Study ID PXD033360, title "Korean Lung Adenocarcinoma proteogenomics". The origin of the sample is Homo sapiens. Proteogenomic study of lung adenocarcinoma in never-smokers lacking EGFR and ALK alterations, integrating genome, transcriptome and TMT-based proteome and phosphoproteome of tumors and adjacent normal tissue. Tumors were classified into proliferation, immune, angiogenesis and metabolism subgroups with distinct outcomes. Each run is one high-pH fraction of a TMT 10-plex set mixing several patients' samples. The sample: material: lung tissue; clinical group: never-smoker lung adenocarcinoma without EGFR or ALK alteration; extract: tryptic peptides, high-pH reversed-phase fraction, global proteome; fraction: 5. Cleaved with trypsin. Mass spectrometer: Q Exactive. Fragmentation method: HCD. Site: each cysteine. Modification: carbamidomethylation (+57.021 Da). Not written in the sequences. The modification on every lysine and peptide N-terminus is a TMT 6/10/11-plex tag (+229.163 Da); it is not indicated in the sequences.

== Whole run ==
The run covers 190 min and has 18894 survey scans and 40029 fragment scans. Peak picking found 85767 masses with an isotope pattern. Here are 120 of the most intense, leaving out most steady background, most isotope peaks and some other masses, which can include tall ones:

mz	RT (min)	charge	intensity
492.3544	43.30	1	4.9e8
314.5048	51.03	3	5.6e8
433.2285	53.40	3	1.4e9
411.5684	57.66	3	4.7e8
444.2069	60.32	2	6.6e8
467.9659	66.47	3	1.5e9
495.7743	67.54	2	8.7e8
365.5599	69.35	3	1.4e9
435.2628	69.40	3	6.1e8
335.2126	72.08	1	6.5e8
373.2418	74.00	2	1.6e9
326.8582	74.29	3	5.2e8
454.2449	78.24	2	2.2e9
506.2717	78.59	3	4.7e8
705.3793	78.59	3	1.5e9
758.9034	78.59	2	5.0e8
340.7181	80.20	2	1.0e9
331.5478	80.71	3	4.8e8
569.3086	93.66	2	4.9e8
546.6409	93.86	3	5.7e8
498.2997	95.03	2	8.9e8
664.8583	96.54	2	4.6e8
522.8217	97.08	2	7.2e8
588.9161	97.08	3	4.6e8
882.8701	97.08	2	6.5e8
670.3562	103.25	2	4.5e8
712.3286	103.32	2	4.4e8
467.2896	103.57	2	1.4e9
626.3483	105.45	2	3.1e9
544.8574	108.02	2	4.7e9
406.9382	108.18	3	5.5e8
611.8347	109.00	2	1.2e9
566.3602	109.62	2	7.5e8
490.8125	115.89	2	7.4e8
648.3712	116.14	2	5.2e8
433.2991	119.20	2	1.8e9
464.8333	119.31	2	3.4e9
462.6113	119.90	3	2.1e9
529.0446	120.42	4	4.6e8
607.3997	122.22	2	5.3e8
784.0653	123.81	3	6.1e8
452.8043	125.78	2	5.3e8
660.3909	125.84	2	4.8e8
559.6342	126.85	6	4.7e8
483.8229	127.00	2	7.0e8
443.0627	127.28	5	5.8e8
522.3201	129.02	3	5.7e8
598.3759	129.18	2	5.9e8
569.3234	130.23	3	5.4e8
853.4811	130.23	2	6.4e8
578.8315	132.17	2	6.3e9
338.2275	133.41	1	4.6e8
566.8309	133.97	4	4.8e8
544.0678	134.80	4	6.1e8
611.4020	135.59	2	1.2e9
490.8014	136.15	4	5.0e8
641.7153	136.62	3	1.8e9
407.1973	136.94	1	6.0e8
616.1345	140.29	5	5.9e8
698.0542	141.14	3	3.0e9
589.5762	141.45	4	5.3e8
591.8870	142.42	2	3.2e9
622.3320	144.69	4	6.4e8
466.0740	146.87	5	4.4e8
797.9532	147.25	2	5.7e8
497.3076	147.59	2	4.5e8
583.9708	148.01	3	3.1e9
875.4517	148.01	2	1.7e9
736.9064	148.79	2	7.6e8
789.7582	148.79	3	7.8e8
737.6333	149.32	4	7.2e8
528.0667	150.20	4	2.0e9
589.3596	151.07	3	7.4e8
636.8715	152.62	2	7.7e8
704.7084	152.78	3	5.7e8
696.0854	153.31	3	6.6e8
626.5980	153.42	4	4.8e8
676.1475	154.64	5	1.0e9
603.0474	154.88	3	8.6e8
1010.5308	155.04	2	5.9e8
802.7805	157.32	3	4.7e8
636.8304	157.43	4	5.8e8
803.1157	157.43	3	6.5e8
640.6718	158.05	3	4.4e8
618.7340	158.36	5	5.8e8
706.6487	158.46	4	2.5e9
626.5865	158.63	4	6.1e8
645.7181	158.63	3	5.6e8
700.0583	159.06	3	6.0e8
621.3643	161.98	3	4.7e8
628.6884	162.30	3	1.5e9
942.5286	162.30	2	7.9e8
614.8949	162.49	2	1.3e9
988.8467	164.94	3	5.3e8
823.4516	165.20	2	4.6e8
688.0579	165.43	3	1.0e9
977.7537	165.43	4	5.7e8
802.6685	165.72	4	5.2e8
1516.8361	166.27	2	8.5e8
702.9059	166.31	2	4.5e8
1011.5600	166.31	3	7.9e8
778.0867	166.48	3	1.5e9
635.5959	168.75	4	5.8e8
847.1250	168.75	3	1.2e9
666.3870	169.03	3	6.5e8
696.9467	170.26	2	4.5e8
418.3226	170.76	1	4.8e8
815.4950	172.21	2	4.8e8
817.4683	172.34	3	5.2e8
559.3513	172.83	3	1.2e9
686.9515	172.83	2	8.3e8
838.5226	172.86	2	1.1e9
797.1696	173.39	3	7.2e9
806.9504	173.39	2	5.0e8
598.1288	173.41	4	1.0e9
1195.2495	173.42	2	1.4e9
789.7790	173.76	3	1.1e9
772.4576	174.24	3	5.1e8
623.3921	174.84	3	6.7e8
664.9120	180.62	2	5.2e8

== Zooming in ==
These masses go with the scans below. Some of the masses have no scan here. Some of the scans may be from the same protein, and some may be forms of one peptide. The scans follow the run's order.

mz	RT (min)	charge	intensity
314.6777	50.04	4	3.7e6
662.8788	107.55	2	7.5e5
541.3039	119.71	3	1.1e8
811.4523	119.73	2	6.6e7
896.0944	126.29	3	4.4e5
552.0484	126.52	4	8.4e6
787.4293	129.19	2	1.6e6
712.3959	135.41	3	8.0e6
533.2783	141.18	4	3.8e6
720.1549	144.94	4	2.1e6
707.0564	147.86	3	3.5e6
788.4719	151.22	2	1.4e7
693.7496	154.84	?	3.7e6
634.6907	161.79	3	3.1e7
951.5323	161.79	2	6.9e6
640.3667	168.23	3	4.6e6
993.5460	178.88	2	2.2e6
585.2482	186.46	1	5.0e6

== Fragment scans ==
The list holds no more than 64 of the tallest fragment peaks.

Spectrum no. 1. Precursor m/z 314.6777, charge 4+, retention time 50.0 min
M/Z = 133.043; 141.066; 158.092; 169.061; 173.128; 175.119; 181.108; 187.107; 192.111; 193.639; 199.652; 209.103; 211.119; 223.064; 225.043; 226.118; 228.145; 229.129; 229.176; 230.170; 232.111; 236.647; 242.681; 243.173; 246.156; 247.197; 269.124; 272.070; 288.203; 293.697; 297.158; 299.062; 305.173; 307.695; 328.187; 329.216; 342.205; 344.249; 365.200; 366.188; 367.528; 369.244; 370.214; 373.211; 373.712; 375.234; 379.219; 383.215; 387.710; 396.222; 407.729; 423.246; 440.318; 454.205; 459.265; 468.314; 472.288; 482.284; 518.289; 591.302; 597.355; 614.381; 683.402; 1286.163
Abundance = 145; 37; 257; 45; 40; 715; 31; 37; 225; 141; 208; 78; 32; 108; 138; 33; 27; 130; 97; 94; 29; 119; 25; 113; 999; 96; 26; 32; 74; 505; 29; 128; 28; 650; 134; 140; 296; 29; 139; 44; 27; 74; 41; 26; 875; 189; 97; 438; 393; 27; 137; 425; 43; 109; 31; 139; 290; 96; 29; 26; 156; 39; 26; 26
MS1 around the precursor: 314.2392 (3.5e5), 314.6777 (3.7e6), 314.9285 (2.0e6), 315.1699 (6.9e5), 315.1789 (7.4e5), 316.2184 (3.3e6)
Best match: RVECVHAR
Match confidence: firm, 99%
From: ADAMTS-like protein 1 (ADAMTSL1, Q8N6G6)
Interpreted peaks:
- y2, 246.156
- y1, 175.119
- b3++, 307.695
- y3, 383.215
- b4++, 387.710
- y1-NH3, 158.092
- y3++, 192.111
- b3-NH3, 597.355
- imm C(cam), 133.043
- b1++, 193.639
- b2-NH3, 468.314
- y2-NH3, 229.129
- b2++, 243.173
- y4, 482.284
- intact tag, 230.170
- internal-HA, 209.103
- y3-NH3, 366.188
- b3, 614.381
- internal-HA-CO, 181.108
- y2-H2O, 228.145

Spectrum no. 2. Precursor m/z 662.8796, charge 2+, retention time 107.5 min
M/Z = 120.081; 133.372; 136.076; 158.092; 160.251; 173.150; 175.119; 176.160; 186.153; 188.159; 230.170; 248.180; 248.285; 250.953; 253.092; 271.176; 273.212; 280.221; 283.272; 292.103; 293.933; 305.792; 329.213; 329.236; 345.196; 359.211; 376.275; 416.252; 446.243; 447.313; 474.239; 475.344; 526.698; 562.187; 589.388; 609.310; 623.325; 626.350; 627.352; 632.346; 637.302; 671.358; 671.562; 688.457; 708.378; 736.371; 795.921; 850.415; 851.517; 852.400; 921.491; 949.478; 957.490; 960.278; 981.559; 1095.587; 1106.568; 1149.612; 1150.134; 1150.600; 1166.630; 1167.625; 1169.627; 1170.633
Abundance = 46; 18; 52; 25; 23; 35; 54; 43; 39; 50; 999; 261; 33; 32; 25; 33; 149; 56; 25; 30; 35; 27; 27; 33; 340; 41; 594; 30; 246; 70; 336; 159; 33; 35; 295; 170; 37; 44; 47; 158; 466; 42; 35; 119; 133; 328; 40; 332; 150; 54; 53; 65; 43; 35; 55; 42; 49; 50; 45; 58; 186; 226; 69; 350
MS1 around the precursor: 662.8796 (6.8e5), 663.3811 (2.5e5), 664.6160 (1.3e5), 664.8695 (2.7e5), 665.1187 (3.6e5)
Best match: DEYVNVK
Match confidence: firm, 99%
From: Programmed cell death 6-interacting protein (PDCD6IP, Q8WUM4)
Interpreted peaks:
- intact tag, 230.170
- y1, 376.275
- b3, 637.302
- b1, 345.196
- b2, 474.239
- b5, 850.415
- b4, 736.371
- y3, 589.388
- a2, 446.243
- a3, 609.310
- y2, 475.344
- y5, 851.517
- a4, 708.378
- y4, 688.457
- b6, 949.478
- a6, 921.491
- imm Y, 136.076

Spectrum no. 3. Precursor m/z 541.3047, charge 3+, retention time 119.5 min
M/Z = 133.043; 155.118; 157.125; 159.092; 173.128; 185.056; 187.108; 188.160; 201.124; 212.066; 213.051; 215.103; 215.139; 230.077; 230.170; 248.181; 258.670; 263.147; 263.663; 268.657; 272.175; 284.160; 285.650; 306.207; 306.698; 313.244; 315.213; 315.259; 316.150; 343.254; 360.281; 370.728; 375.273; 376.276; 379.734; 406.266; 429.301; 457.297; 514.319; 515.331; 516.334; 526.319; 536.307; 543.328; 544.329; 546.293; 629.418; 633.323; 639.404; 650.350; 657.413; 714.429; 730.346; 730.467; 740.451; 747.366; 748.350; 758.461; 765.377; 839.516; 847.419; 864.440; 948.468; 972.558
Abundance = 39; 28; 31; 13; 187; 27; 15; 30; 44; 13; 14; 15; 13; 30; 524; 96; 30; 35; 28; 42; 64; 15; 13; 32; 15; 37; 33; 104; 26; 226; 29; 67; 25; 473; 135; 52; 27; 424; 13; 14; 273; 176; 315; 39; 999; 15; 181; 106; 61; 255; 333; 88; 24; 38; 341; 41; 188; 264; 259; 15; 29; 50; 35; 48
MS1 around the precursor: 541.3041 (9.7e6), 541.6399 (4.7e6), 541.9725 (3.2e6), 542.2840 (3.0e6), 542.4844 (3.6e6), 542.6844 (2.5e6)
Best match: INSITVDNCK
Match confidence: firm, 99%
From: Adenylyl cyclase-associated protein 1 (CAP1, Q01518)
Interpreted peaks:
- b3, 544.329
- intact tag, 230.170
- y1, 376.276
- b2, 457.297
- b5-H2O, 740.451
- b4, 657.413
- y2, 536.307
- a3, 516.334
- b5, 758.461
- y4, 765.377
- y3, 650.350
- b1, 343.254
- y4-NH3, 748.350
- internal-SI-CO, 173.128
- a4, 629.418
- b3-H2O, 526.319
- y3-NH3, 633.323
- a1, 315.259
- b4-H2O, 639.404
- y5, 864.440
- b7, 972.558
- internal-SI, 201.124
- y2++, 268.657
- y4-H2O, 747.366
- imm C(cam), 133.043
- a5, 730.467
- y6-NH3, 948.468
- internal-DN, 230.077
- y5-NH3, 847.419
- a2, 429.301
- internal-TVD, 316.150
- internal-VD, 215.103
- b6-H2O, 839.516
- internal-VD-CO, 187.108
- internal-IT, 215.139

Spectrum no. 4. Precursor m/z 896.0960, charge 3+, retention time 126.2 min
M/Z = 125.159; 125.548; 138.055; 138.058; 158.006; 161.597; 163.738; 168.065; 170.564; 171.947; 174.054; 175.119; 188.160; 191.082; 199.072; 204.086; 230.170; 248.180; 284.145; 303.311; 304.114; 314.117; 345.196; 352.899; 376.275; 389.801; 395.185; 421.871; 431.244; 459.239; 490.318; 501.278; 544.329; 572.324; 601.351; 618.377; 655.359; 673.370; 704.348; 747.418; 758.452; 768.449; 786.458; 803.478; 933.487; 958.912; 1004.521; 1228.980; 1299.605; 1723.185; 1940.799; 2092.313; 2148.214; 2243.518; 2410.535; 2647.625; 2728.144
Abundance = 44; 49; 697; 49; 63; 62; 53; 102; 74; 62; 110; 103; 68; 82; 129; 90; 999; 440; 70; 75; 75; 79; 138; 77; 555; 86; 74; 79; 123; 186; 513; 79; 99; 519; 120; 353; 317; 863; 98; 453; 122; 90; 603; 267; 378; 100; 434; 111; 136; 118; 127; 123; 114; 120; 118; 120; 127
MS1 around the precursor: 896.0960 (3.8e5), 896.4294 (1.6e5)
Best match: unidentified

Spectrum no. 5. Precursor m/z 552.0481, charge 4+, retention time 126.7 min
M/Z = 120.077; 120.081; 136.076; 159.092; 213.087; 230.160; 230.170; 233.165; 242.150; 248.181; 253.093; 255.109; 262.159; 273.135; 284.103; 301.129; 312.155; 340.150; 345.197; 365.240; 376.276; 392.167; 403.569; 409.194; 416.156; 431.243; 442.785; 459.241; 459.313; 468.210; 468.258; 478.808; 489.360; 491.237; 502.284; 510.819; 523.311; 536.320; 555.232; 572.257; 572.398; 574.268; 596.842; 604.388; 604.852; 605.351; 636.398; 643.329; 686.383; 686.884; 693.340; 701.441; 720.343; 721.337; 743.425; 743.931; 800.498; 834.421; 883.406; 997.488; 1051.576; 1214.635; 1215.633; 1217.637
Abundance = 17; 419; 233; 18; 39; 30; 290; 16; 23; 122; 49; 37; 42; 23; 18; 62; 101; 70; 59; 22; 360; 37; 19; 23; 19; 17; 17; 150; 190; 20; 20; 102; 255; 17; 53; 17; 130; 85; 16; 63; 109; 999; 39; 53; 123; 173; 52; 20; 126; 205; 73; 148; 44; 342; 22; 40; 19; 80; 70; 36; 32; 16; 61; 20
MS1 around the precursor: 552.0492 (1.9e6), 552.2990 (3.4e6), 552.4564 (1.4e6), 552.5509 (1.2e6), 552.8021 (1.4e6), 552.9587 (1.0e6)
Best match: DNDFIYHDRVPDLK
Match confidence: firm, 99%
From: Programmed cell death 6-interacting protein (PDCD6IP, Q8WUM4)
Interpreted peaks:
- b3, 574.268
- imm F, 120.081
- y1, 376.276
- b4, 721.337
- intact tag, 230.170
- y2, 489.360
- imm Y, 136.076
- y9++ isotope, 686.884
- y8++ isotope, 605.351
- b2, 459.241
- y4, 701.441
- y9++, 686.383
- y8++, 604.852
- y6++, 478.808
- internal-VPD, 312.155
- y7++, 536.320
- b5, 834.421
- a4, 693.340
- internal-YHDR, 572.257
- internal-YH, 301.129
- b1, 345.197
- y3, 604.388
- internal-HD, 253.093
- internal-PD, 213.087
- b6, 997.488
- internal-YH-CO, 273.135
- internal-HDR, 409.194
- internal-DRVP, 468.258
- internal-YHD, 416.156
- y8+++, 403.569
- a2, 431.243

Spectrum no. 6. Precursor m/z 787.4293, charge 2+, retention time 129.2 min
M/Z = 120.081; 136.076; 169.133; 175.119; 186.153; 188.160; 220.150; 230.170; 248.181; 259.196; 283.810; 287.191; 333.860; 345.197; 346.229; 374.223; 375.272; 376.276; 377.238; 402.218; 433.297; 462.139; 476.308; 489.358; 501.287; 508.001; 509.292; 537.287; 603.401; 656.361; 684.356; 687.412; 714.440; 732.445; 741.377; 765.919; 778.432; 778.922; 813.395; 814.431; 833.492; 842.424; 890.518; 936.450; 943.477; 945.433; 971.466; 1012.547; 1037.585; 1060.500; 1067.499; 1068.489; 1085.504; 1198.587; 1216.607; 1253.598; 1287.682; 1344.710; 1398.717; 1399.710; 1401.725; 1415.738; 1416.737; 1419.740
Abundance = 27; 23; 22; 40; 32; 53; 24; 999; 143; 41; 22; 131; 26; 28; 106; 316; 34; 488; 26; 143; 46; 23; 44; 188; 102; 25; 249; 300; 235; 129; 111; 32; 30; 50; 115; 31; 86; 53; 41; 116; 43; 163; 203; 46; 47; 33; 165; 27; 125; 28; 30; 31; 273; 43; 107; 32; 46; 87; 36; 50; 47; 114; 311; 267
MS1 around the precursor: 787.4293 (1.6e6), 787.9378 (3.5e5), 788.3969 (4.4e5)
Best match: GSYFGTENLK
Match confidence: good, 90%
From: Nuclear RNA export factor 1 (NXF1, Q9UBU9)
Interpreted peaks:
- intact tag, 230.170
- y1, 376.276
- b2, 374.223
- b3, 537.287
- b8, 1085.504
- a3, 509.292
- y3, 603.401
- y6, 890.518
- y2, 489.358
- b7, 971.466
- b6, 842.424
- b1, 287.191
- a4, 656.361
- y7, 1037.585
- a6, 814.431
- b5, 741.377
- b4, 684.356
- a2, 346.229
- p-H2O++, 778.432
- p-NH3++, 778.922
- y4, 732.445
- a7, 943.477
- y9, 1287.682
- y5, 833.492
- b9, 1198.587
- a1, 259.196
- b8-NH3, 1068.489
- y4-H2O, 714.440
- b8-H2O, 1067.499
- imm F, 120.081
- imm Y, 136.076

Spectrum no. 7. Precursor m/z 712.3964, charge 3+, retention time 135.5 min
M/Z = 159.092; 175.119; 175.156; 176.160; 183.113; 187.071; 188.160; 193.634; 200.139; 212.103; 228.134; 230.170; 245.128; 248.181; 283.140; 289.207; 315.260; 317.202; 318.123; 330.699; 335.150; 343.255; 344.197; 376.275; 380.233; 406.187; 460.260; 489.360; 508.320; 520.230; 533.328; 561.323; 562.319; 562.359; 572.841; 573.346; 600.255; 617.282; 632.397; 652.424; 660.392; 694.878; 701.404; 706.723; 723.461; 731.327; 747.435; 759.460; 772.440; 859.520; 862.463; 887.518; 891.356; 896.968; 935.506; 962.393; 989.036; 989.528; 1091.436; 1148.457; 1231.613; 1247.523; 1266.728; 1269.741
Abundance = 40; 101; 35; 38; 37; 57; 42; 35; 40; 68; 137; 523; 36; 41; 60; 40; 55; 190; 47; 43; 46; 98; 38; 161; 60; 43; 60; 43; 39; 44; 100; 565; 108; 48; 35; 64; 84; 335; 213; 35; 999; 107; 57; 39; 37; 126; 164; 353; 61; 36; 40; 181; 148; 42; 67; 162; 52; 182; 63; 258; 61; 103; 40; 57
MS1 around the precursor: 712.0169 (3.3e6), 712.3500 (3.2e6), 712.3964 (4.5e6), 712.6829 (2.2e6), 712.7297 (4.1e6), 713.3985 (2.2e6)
Best match: LWKEEEDGQWK
Match confidence: good, 90%
From: Protein SEC13 homolog (SEC13, P55735)
Interpreted peaks:
- intact tag, 230.170
- y4, 747.435
- y1, 376.275
- b7++, 694.878
- b1, 343.255
- a1, 315.260
- y2, 562.359
- y10++, 896.968
- y5, 862.463
- imm W, 159.092
- p-NH3+++, 706.723
- b4++, 508.320
- b5++, 572.841

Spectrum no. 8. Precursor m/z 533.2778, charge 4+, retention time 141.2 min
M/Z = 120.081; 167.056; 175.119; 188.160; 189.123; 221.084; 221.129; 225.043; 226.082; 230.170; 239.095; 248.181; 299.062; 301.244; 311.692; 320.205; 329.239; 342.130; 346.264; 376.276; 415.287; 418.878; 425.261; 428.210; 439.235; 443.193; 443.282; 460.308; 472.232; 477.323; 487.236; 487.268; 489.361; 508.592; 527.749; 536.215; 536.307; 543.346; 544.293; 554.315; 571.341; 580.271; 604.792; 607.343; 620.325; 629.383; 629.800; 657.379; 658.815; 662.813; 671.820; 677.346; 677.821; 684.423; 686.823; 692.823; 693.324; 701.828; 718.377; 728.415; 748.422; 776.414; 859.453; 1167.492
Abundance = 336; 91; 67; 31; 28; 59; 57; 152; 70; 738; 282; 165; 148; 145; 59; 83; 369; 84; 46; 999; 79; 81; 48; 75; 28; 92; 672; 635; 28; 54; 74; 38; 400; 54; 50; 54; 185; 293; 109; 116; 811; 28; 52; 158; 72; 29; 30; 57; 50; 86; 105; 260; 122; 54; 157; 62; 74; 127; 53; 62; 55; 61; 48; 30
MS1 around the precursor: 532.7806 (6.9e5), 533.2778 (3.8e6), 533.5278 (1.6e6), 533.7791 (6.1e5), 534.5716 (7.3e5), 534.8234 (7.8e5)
Best match: no reliable match

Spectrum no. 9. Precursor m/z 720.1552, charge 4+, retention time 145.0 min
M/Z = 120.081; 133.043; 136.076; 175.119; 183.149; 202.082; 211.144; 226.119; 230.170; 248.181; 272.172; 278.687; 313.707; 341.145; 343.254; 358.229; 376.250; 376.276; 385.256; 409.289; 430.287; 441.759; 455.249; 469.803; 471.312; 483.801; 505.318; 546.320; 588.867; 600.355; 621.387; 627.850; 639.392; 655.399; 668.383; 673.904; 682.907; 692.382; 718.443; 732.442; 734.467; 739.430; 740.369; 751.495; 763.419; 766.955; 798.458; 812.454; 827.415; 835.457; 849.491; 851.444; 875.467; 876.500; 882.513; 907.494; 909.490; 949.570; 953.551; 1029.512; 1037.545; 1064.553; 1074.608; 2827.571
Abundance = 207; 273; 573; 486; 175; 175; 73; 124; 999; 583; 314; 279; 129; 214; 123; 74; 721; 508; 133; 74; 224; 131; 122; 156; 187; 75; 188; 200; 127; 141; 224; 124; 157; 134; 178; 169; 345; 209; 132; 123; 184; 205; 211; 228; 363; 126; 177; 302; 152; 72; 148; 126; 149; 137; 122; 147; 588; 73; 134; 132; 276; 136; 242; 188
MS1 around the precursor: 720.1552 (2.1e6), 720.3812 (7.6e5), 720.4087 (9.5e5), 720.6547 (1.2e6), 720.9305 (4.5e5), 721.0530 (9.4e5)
Best match: QLERPLPLTSVCYPQDLPRPLR
Match confidence: firm, 99%
From: E3 ubiquitin ligase TRAF3IP2 (TRAF3IP2, O43734)
Interpreted peaks:
- intact tag, 230.170
- y6++, 376.250
- imm Y, 136.076
- y1, 175.119
- b10++, 682.907
- b12++, 812.454
- imm C(cam), 133.043
- y9-NH3, 1074.608
- y6, 751.495
- y5-NH3, 621.387
- internal-PQD, 341.145
- b4-NH3, 739.430
- y9++, 546.320
- b2, 471.312
- y6-NH3, 734.467
- b10-H2O++, 673.904
- b9++, 639.392
- y7-NH3, 849.491
- b3, 600.355
- y3, 385.256
- b8++, 588.867
- y14++, 851.444
- y10++, 627.850
- b11++, 732.442
- b6++, 483.801
- b1, 358.229
- b6-NH3, 949.570

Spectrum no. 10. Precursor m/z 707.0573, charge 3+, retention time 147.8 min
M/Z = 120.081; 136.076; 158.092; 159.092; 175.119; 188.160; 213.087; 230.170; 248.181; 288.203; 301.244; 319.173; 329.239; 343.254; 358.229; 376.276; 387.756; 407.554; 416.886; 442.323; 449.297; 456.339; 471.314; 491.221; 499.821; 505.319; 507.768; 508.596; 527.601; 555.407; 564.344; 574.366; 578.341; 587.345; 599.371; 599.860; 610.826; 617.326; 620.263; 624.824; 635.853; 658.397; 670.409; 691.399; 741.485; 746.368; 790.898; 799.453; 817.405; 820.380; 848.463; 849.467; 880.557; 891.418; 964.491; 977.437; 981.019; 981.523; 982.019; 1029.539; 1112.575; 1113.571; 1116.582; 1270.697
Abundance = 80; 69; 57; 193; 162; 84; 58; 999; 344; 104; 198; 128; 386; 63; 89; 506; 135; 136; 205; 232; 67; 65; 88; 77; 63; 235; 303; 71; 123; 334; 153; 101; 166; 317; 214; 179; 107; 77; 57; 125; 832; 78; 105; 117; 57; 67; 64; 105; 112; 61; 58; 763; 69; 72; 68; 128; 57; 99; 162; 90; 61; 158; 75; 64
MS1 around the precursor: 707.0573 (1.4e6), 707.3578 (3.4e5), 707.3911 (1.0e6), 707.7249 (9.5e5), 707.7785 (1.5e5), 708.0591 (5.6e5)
Best match: VIIWREEN[Deamidated]GTWEK
Match confidence: firm, 99%
From: Protein SEC13 homolog (SEC13, P55735)
Interpreted peaks:
- intact tag, 230.170
- b8++, 635.853
- y5, 849.467
- y1, 376.276
- b1, 329.239
- b3, 555.407
- y2, 505.319
- b2, 442.323
- a1, 301.244
- imm W, 159.092
- b7++, 578.341
- y3, 691.399
- b5-NH3, 880.557
- y6, 964.491
- b5++, 449.297
- b8, 1270.697
- b4, 741.485

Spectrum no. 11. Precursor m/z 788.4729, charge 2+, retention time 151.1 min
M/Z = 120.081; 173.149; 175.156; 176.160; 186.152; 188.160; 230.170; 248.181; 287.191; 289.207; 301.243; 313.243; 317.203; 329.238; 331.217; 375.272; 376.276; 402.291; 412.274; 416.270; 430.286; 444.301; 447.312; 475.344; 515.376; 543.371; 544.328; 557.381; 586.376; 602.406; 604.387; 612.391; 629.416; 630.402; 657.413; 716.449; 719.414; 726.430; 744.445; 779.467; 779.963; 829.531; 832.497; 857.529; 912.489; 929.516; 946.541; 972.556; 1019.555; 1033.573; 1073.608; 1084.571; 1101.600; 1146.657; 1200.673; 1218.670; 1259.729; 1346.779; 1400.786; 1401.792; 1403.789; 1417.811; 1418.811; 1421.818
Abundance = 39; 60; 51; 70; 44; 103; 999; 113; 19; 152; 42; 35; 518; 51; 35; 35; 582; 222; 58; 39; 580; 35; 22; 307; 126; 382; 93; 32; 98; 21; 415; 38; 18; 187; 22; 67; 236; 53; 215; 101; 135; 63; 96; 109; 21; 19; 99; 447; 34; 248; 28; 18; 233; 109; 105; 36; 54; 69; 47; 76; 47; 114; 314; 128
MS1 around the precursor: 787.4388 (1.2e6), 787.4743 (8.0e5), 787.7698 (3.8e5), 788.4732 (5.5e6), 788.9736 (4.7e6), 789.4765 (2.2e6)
Best match: SLLSNLDEVK
Match confidence: firm, 99%
From: Programmed cell death 6-interacting protein (PDCD6IP, Q8WUM4)
Interpreted peaks:
- intact tag, 230.170
- y1, 376.276
- b2, 430.286
- b1, 317.203
- b7, 972.556
- y3, 604.387
- b3, 543.371
- y2, 475.344
- y7, 1033.573
- y4, 719.414
- b8, 1101.600
- a2, 402.291
- b5, 744.445
- b4, 630.402
- a1, 289.207
- p-NH3++, 779.963
- a3, 515.376
- y8, 1146.657
- b6, 857.529
- b9, 1200.673
- p-H2O++, 779.467
- y6, 946.541
- y3-H2O, 586.376
- y5, 832.497
- a5, 716.449
- a6, 829.531
- b2-H2O, 412.274
- b5-H2O, 726.430
- b4-H2O, 612.391
- a8, 1073.608
- a4, 602.406
- y6-NH3, 929.516
- b8-NH3, 1084.571

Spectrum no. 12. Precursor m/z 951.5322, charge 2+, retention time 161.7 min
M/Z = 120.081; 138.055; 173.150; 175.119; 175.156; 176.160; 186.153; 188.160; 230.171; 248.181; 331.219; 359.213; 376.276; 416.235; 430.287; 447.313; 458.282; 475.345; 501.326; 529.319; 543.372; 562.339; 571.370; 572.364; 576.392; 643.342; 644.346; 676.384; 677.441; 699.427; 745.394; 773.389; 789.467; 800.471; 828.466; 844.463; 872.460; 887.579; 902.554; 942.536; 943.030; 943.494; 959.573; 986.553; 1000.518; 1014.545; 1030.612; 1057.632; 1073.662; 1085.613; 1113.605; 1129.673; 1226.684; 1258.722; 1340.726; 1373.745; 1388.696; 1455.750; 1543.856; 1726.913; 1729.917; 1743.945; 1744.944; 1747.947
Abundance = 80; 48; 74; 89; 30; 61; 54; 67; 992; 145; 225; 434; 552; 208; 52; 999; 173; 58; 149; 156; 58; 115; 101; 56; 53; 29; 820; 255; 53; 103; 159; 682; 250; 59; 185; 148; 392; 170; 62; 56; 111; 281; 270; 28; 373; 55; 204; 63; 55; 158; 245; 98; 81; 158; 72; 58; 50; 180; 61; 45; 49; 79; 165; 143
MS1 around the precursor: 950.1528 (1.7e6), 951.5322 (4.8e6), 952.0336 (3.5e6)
Best match: EGLDEVAGIINDAK
Match confidence: firm, 99%
From: Cytoskeleton-associated protein 5 (CKAP5, Q14008)
Interpreted peaks:
- y2, 447.313
- intact tag, 230.171
- b4, 644.346
- b5, 773.389
- y1, 376.276
- b1, 359.213
- b6, 872.460
- b8, 1000.518
- b7, 943.494
- y7, 959.573
- y4, 676.384
- y5, 789.467
- b9, 1113.605
- a1, 331.219
- b2, 416.235
- y8, 1030.612
- b12, 1455.750
- a5, 745.394
- y10, 1258.722
- b3, 529.319
- a3, 501.326
- a6, 844.463
- y3, 562.339
- p-H2O++ isotope, 943.030
- y9, 1129.673
- b10, 1226.684
- b11, 1340.726
- y6, 902.554
- y13, 1543.856
- y11, 1373.745
- p-H2O++, 942.536
- y2-NH3, 430.287

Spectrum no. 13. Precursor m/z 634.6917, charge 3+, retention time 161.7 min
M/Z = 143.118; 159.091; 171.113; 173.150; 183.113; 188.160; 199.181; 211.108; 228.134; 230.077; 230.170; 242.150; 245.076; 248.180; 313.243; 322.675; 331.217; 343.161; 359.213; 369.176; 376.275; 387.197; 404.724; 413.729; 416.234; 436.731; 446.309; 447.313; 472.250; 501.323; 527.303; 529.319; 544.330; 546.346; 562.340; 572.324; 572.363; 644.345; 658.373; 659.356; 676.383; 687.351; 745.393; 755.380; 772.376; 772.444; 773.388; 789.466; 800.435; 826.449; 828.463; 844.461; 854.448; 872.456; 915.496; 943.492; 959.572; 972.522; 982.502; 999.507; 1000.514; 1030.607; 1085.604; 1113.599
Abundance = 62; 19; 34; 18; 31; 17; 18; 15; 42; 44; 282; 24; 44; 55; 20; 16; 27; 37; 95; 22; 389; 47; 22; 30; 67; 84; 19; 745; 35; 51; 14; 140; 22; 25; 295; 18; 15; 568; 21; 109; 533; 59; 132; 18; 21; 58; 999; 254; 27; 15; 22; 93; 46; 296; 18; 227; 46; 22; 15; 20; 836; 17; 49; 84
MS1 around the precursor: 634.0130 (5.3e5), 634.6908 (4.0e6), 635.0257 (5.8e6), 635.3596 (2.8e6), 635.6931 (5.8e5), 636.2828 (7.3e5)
Same neutral mass as scan 12, at another charge and at about the same time. Shared peaks include that scan's b9, y1, y2, y3, y4, y5, y7 and y8.
Best match: EGLDEVAGIINDAK
Match confidence: firm, 99%
From: Cytoskeleton-associated protein 5 (CKAP5, Q14008)
Interpreted peaks:
- b5, 773.388
- b8, 1000.514
- y2, 447.313
- b4, 644.345
- y4, 676.383
- y1, 376.275
- b6, 872.456
- y3, 562.340
- intact tag, 230.170
- y5, 789.466
- b7, 943.492
- b3, 529.319
- a5, 745.393
- y4-NH3, 659.356
- b1, 359.213
- a6, 844.461
- b9, 1113.599
- b2, 416.234
- internal-GL-CO, 143.118
- a3, 501.323
- a9, 1085.604
- b6-H2O, 854.448
- y7, 959.572
- internal-ND, 230.077
- internal-DE, 245.076
- internal-IN, 228.134
- internal-IND, 343.161
- internal-GL, 171.113
- a1, 331.217
- internal-AGI, 242.150
- a8, 972.522
- y3-H2O, 544.330
- y4-H2O, 658.373
- b5-H2O, 755.380
- a7, 915.496
- y8, 1030.607
- b8-H2O, 982.502

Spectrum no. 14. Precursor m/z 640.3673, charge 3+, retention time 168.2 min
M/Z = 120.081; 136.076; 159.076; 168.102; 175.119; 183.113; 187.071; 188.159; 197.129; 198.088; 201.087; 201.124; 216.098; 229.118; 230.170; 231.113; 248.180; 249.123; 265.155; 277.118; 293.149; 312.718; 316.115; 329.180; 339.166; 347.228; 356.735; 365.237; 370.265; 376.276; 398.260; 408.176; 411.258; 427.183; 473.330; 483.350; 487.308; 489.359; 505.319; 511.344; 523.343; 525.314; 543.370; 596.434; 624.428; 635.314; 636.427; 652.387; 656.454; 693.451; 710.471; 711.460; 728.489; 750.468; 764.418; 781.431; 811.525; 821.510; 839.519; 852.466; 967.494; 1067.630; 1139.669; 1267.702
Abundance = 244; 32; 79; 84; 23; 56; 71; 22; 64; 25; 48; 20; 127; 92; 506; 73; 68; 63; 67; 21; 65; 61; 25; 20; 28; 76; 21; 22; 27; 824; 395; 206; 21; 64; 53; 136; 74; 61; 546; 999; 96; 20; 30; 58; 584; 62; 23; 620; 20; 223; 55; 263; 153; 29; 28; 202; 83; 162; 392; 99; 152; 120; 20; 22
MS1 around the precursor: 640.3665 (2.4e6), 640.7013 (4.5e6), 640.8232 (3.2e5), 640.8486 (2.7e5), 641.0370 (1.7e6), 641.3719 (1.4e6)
Best match: PALLSQIDAEFEK
Match confidence: firm, 99%
From: Cytoskeleton-associated protein 5 (CKAP5, Q14008)
Interpreted peaks:
- b3, 511.344
- y1, 376.276
- y3, 652.387
- b4, 624.428
- y2, 505.319
- intact tag, 230.170
- b2, 398.260
- b6, 839.519
- b5, 711.460
- imm F, 120.081
- b5-H2O, 693.451
- y4, 781.431
- b6-H2O, 821.510
- y6, 967.494
- a3, 483.350
- internal-SQ, 216.098
- b8, 1067.630
- y5, 852.466
- internal-ID, 229.118
- a6, 811.525
- internal-DA-CO, 159.076
- y2-H2O, 487.308
- internal-DA, 187.071
- internal-EF-CO, 249.123
- a4, 596.434
- internal-LS-H2O, 183.113
- internal-AE, 201.087
- a2, 370.265
- internal-SQ-H2O, 198.088
- internal-DAE, 316.115
- b10, 1267.702
- internal-EF, 277.118
- internal-LSQ, 329.180
- internal-LS, 201.124

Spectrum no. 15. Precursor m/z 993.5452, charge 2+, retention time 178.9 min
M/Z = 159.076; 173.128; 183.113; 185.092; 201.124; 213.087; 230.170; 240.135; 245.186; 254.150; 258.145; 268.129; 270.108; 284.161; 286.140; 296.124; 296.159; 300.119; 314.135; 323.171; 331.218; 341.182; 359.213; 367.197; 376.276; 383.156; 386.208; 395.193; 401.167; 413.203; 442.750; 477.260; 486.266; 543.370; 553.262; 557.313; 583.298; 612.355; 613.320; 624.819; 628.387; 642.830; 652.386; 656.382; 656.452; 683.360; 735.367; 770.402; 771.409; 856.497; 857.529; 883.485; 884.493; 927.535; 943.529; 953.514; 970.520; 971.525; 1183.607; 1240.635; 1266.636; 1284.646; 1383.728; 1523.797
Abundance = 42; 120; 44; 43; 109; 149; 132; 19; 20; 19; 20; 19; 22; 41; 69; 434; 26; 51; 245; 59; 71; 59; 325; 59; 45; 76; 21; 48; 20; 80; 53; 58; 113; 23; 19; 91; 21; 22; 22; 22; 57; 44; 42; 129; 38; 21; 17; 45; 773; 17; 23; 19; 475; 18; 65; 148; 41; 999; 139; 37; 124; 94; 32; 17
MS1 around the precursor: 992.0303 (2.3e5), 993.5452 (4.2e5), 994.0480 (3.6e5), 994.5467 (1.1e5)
Best match: EPTVDISPDTVGTLSLI
Match confidence: firm, 99%
From: Programmed cell death 6-interacting protein (PDCD6IP, Q8WUM4)
Interpreted peaks:
- b7, 971.525
- b5, 771.409
- b6, 884.493
- internal-PDT-H2O, 296.124
- b1, 359.213
- internal-PDT, 314.135
- internal-PD, 213.087
- b7-H2O, 953.514
- b9, 1183.607
- intact tag, 230.170
- b4, 656.382
- b10-H2O, 1266.636
- internal-TV-CO, 173.128
- internal-TV, 201.124
- b10, 1284.646
- b3, 557.313
- internal-PTVD, 413.203
- a1, 331.218
- a7, 943.529
- a4, 628.387
- internal-SPD, 300.119
- internal-TV-H2O, 183.113
- internal-SP, 185.092
- internal-GT, 159.076
- b11, 1383.728
- internal-PTVDIS, 613.320
- internal-TVG, 258.145
- y2, 245.186
- internal-SPDT, 401.167
- internal-TVG-H2O, 240.135
- a6, 856.497

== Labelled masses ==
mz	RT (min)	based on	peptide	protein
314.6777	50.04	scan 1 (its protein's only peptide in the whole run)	RVECVHAR	ADAMTSL1 (rests on one peptide)
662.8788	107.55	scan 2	DEYVNVK	PDCD6IP
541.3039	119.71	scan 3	INSITVDNCK	CAP1
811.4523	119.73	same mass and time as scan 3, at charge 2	INSITVDNCK	CAP1
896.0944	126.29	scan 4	unknown	-
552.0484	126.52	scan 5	DNDFIYHDRVPDLK	PDCD6IP
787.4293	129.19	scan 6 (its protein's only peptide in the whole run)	GSYFGTENLK	NXF1 (rests on one peptide)
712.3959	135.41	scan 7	LWKEEEDGQWK	SEC13
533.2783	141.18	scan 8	unknown	-
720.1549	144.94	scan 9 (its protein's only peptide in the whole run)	QLERPLPLTSVCYPQDLPRPLR	TRAF3IP2 (rests on one peptide)
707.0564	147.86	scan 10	VIIWREEN[Deamidated]GTWEK	SEC13
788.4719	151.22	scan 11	SLLSNLDEVK	PDCD6IP
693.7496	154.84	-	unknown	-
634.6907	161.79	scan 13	EGLDEVAGIINDAK	CKAP5
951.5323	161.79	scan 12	EGLDEVAGIINDAK	CKAP5
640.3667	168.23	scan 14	PALLSQIDAEFEK	CKAP5
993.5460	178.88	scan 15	EPTVDISPDTVGTLSLI	PDCD6IP
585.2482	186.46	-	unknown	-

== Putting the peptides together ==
- Scans 2, 5, 11 and 15: 4 peptides of Programmed cell death 6-interacting protein (PDCD6IP, Q8WUM4). These scans cover residues 174-190, 292-298, 314-327 and 554-563 of its 868 residues.
- Scans 7 and 10: 2 peptides of Protein SEC13 homolog (SEC13, P55735). These scans cover residues 83-95 and 193-203 of its 322 residues.
- Scans 12, 13 and 14: 2 peptides of Cytoskeleton-associated protein 5 (CKAP5, Q14008). These scans cover residues 799-811 and 879-892 of its 2032 residues.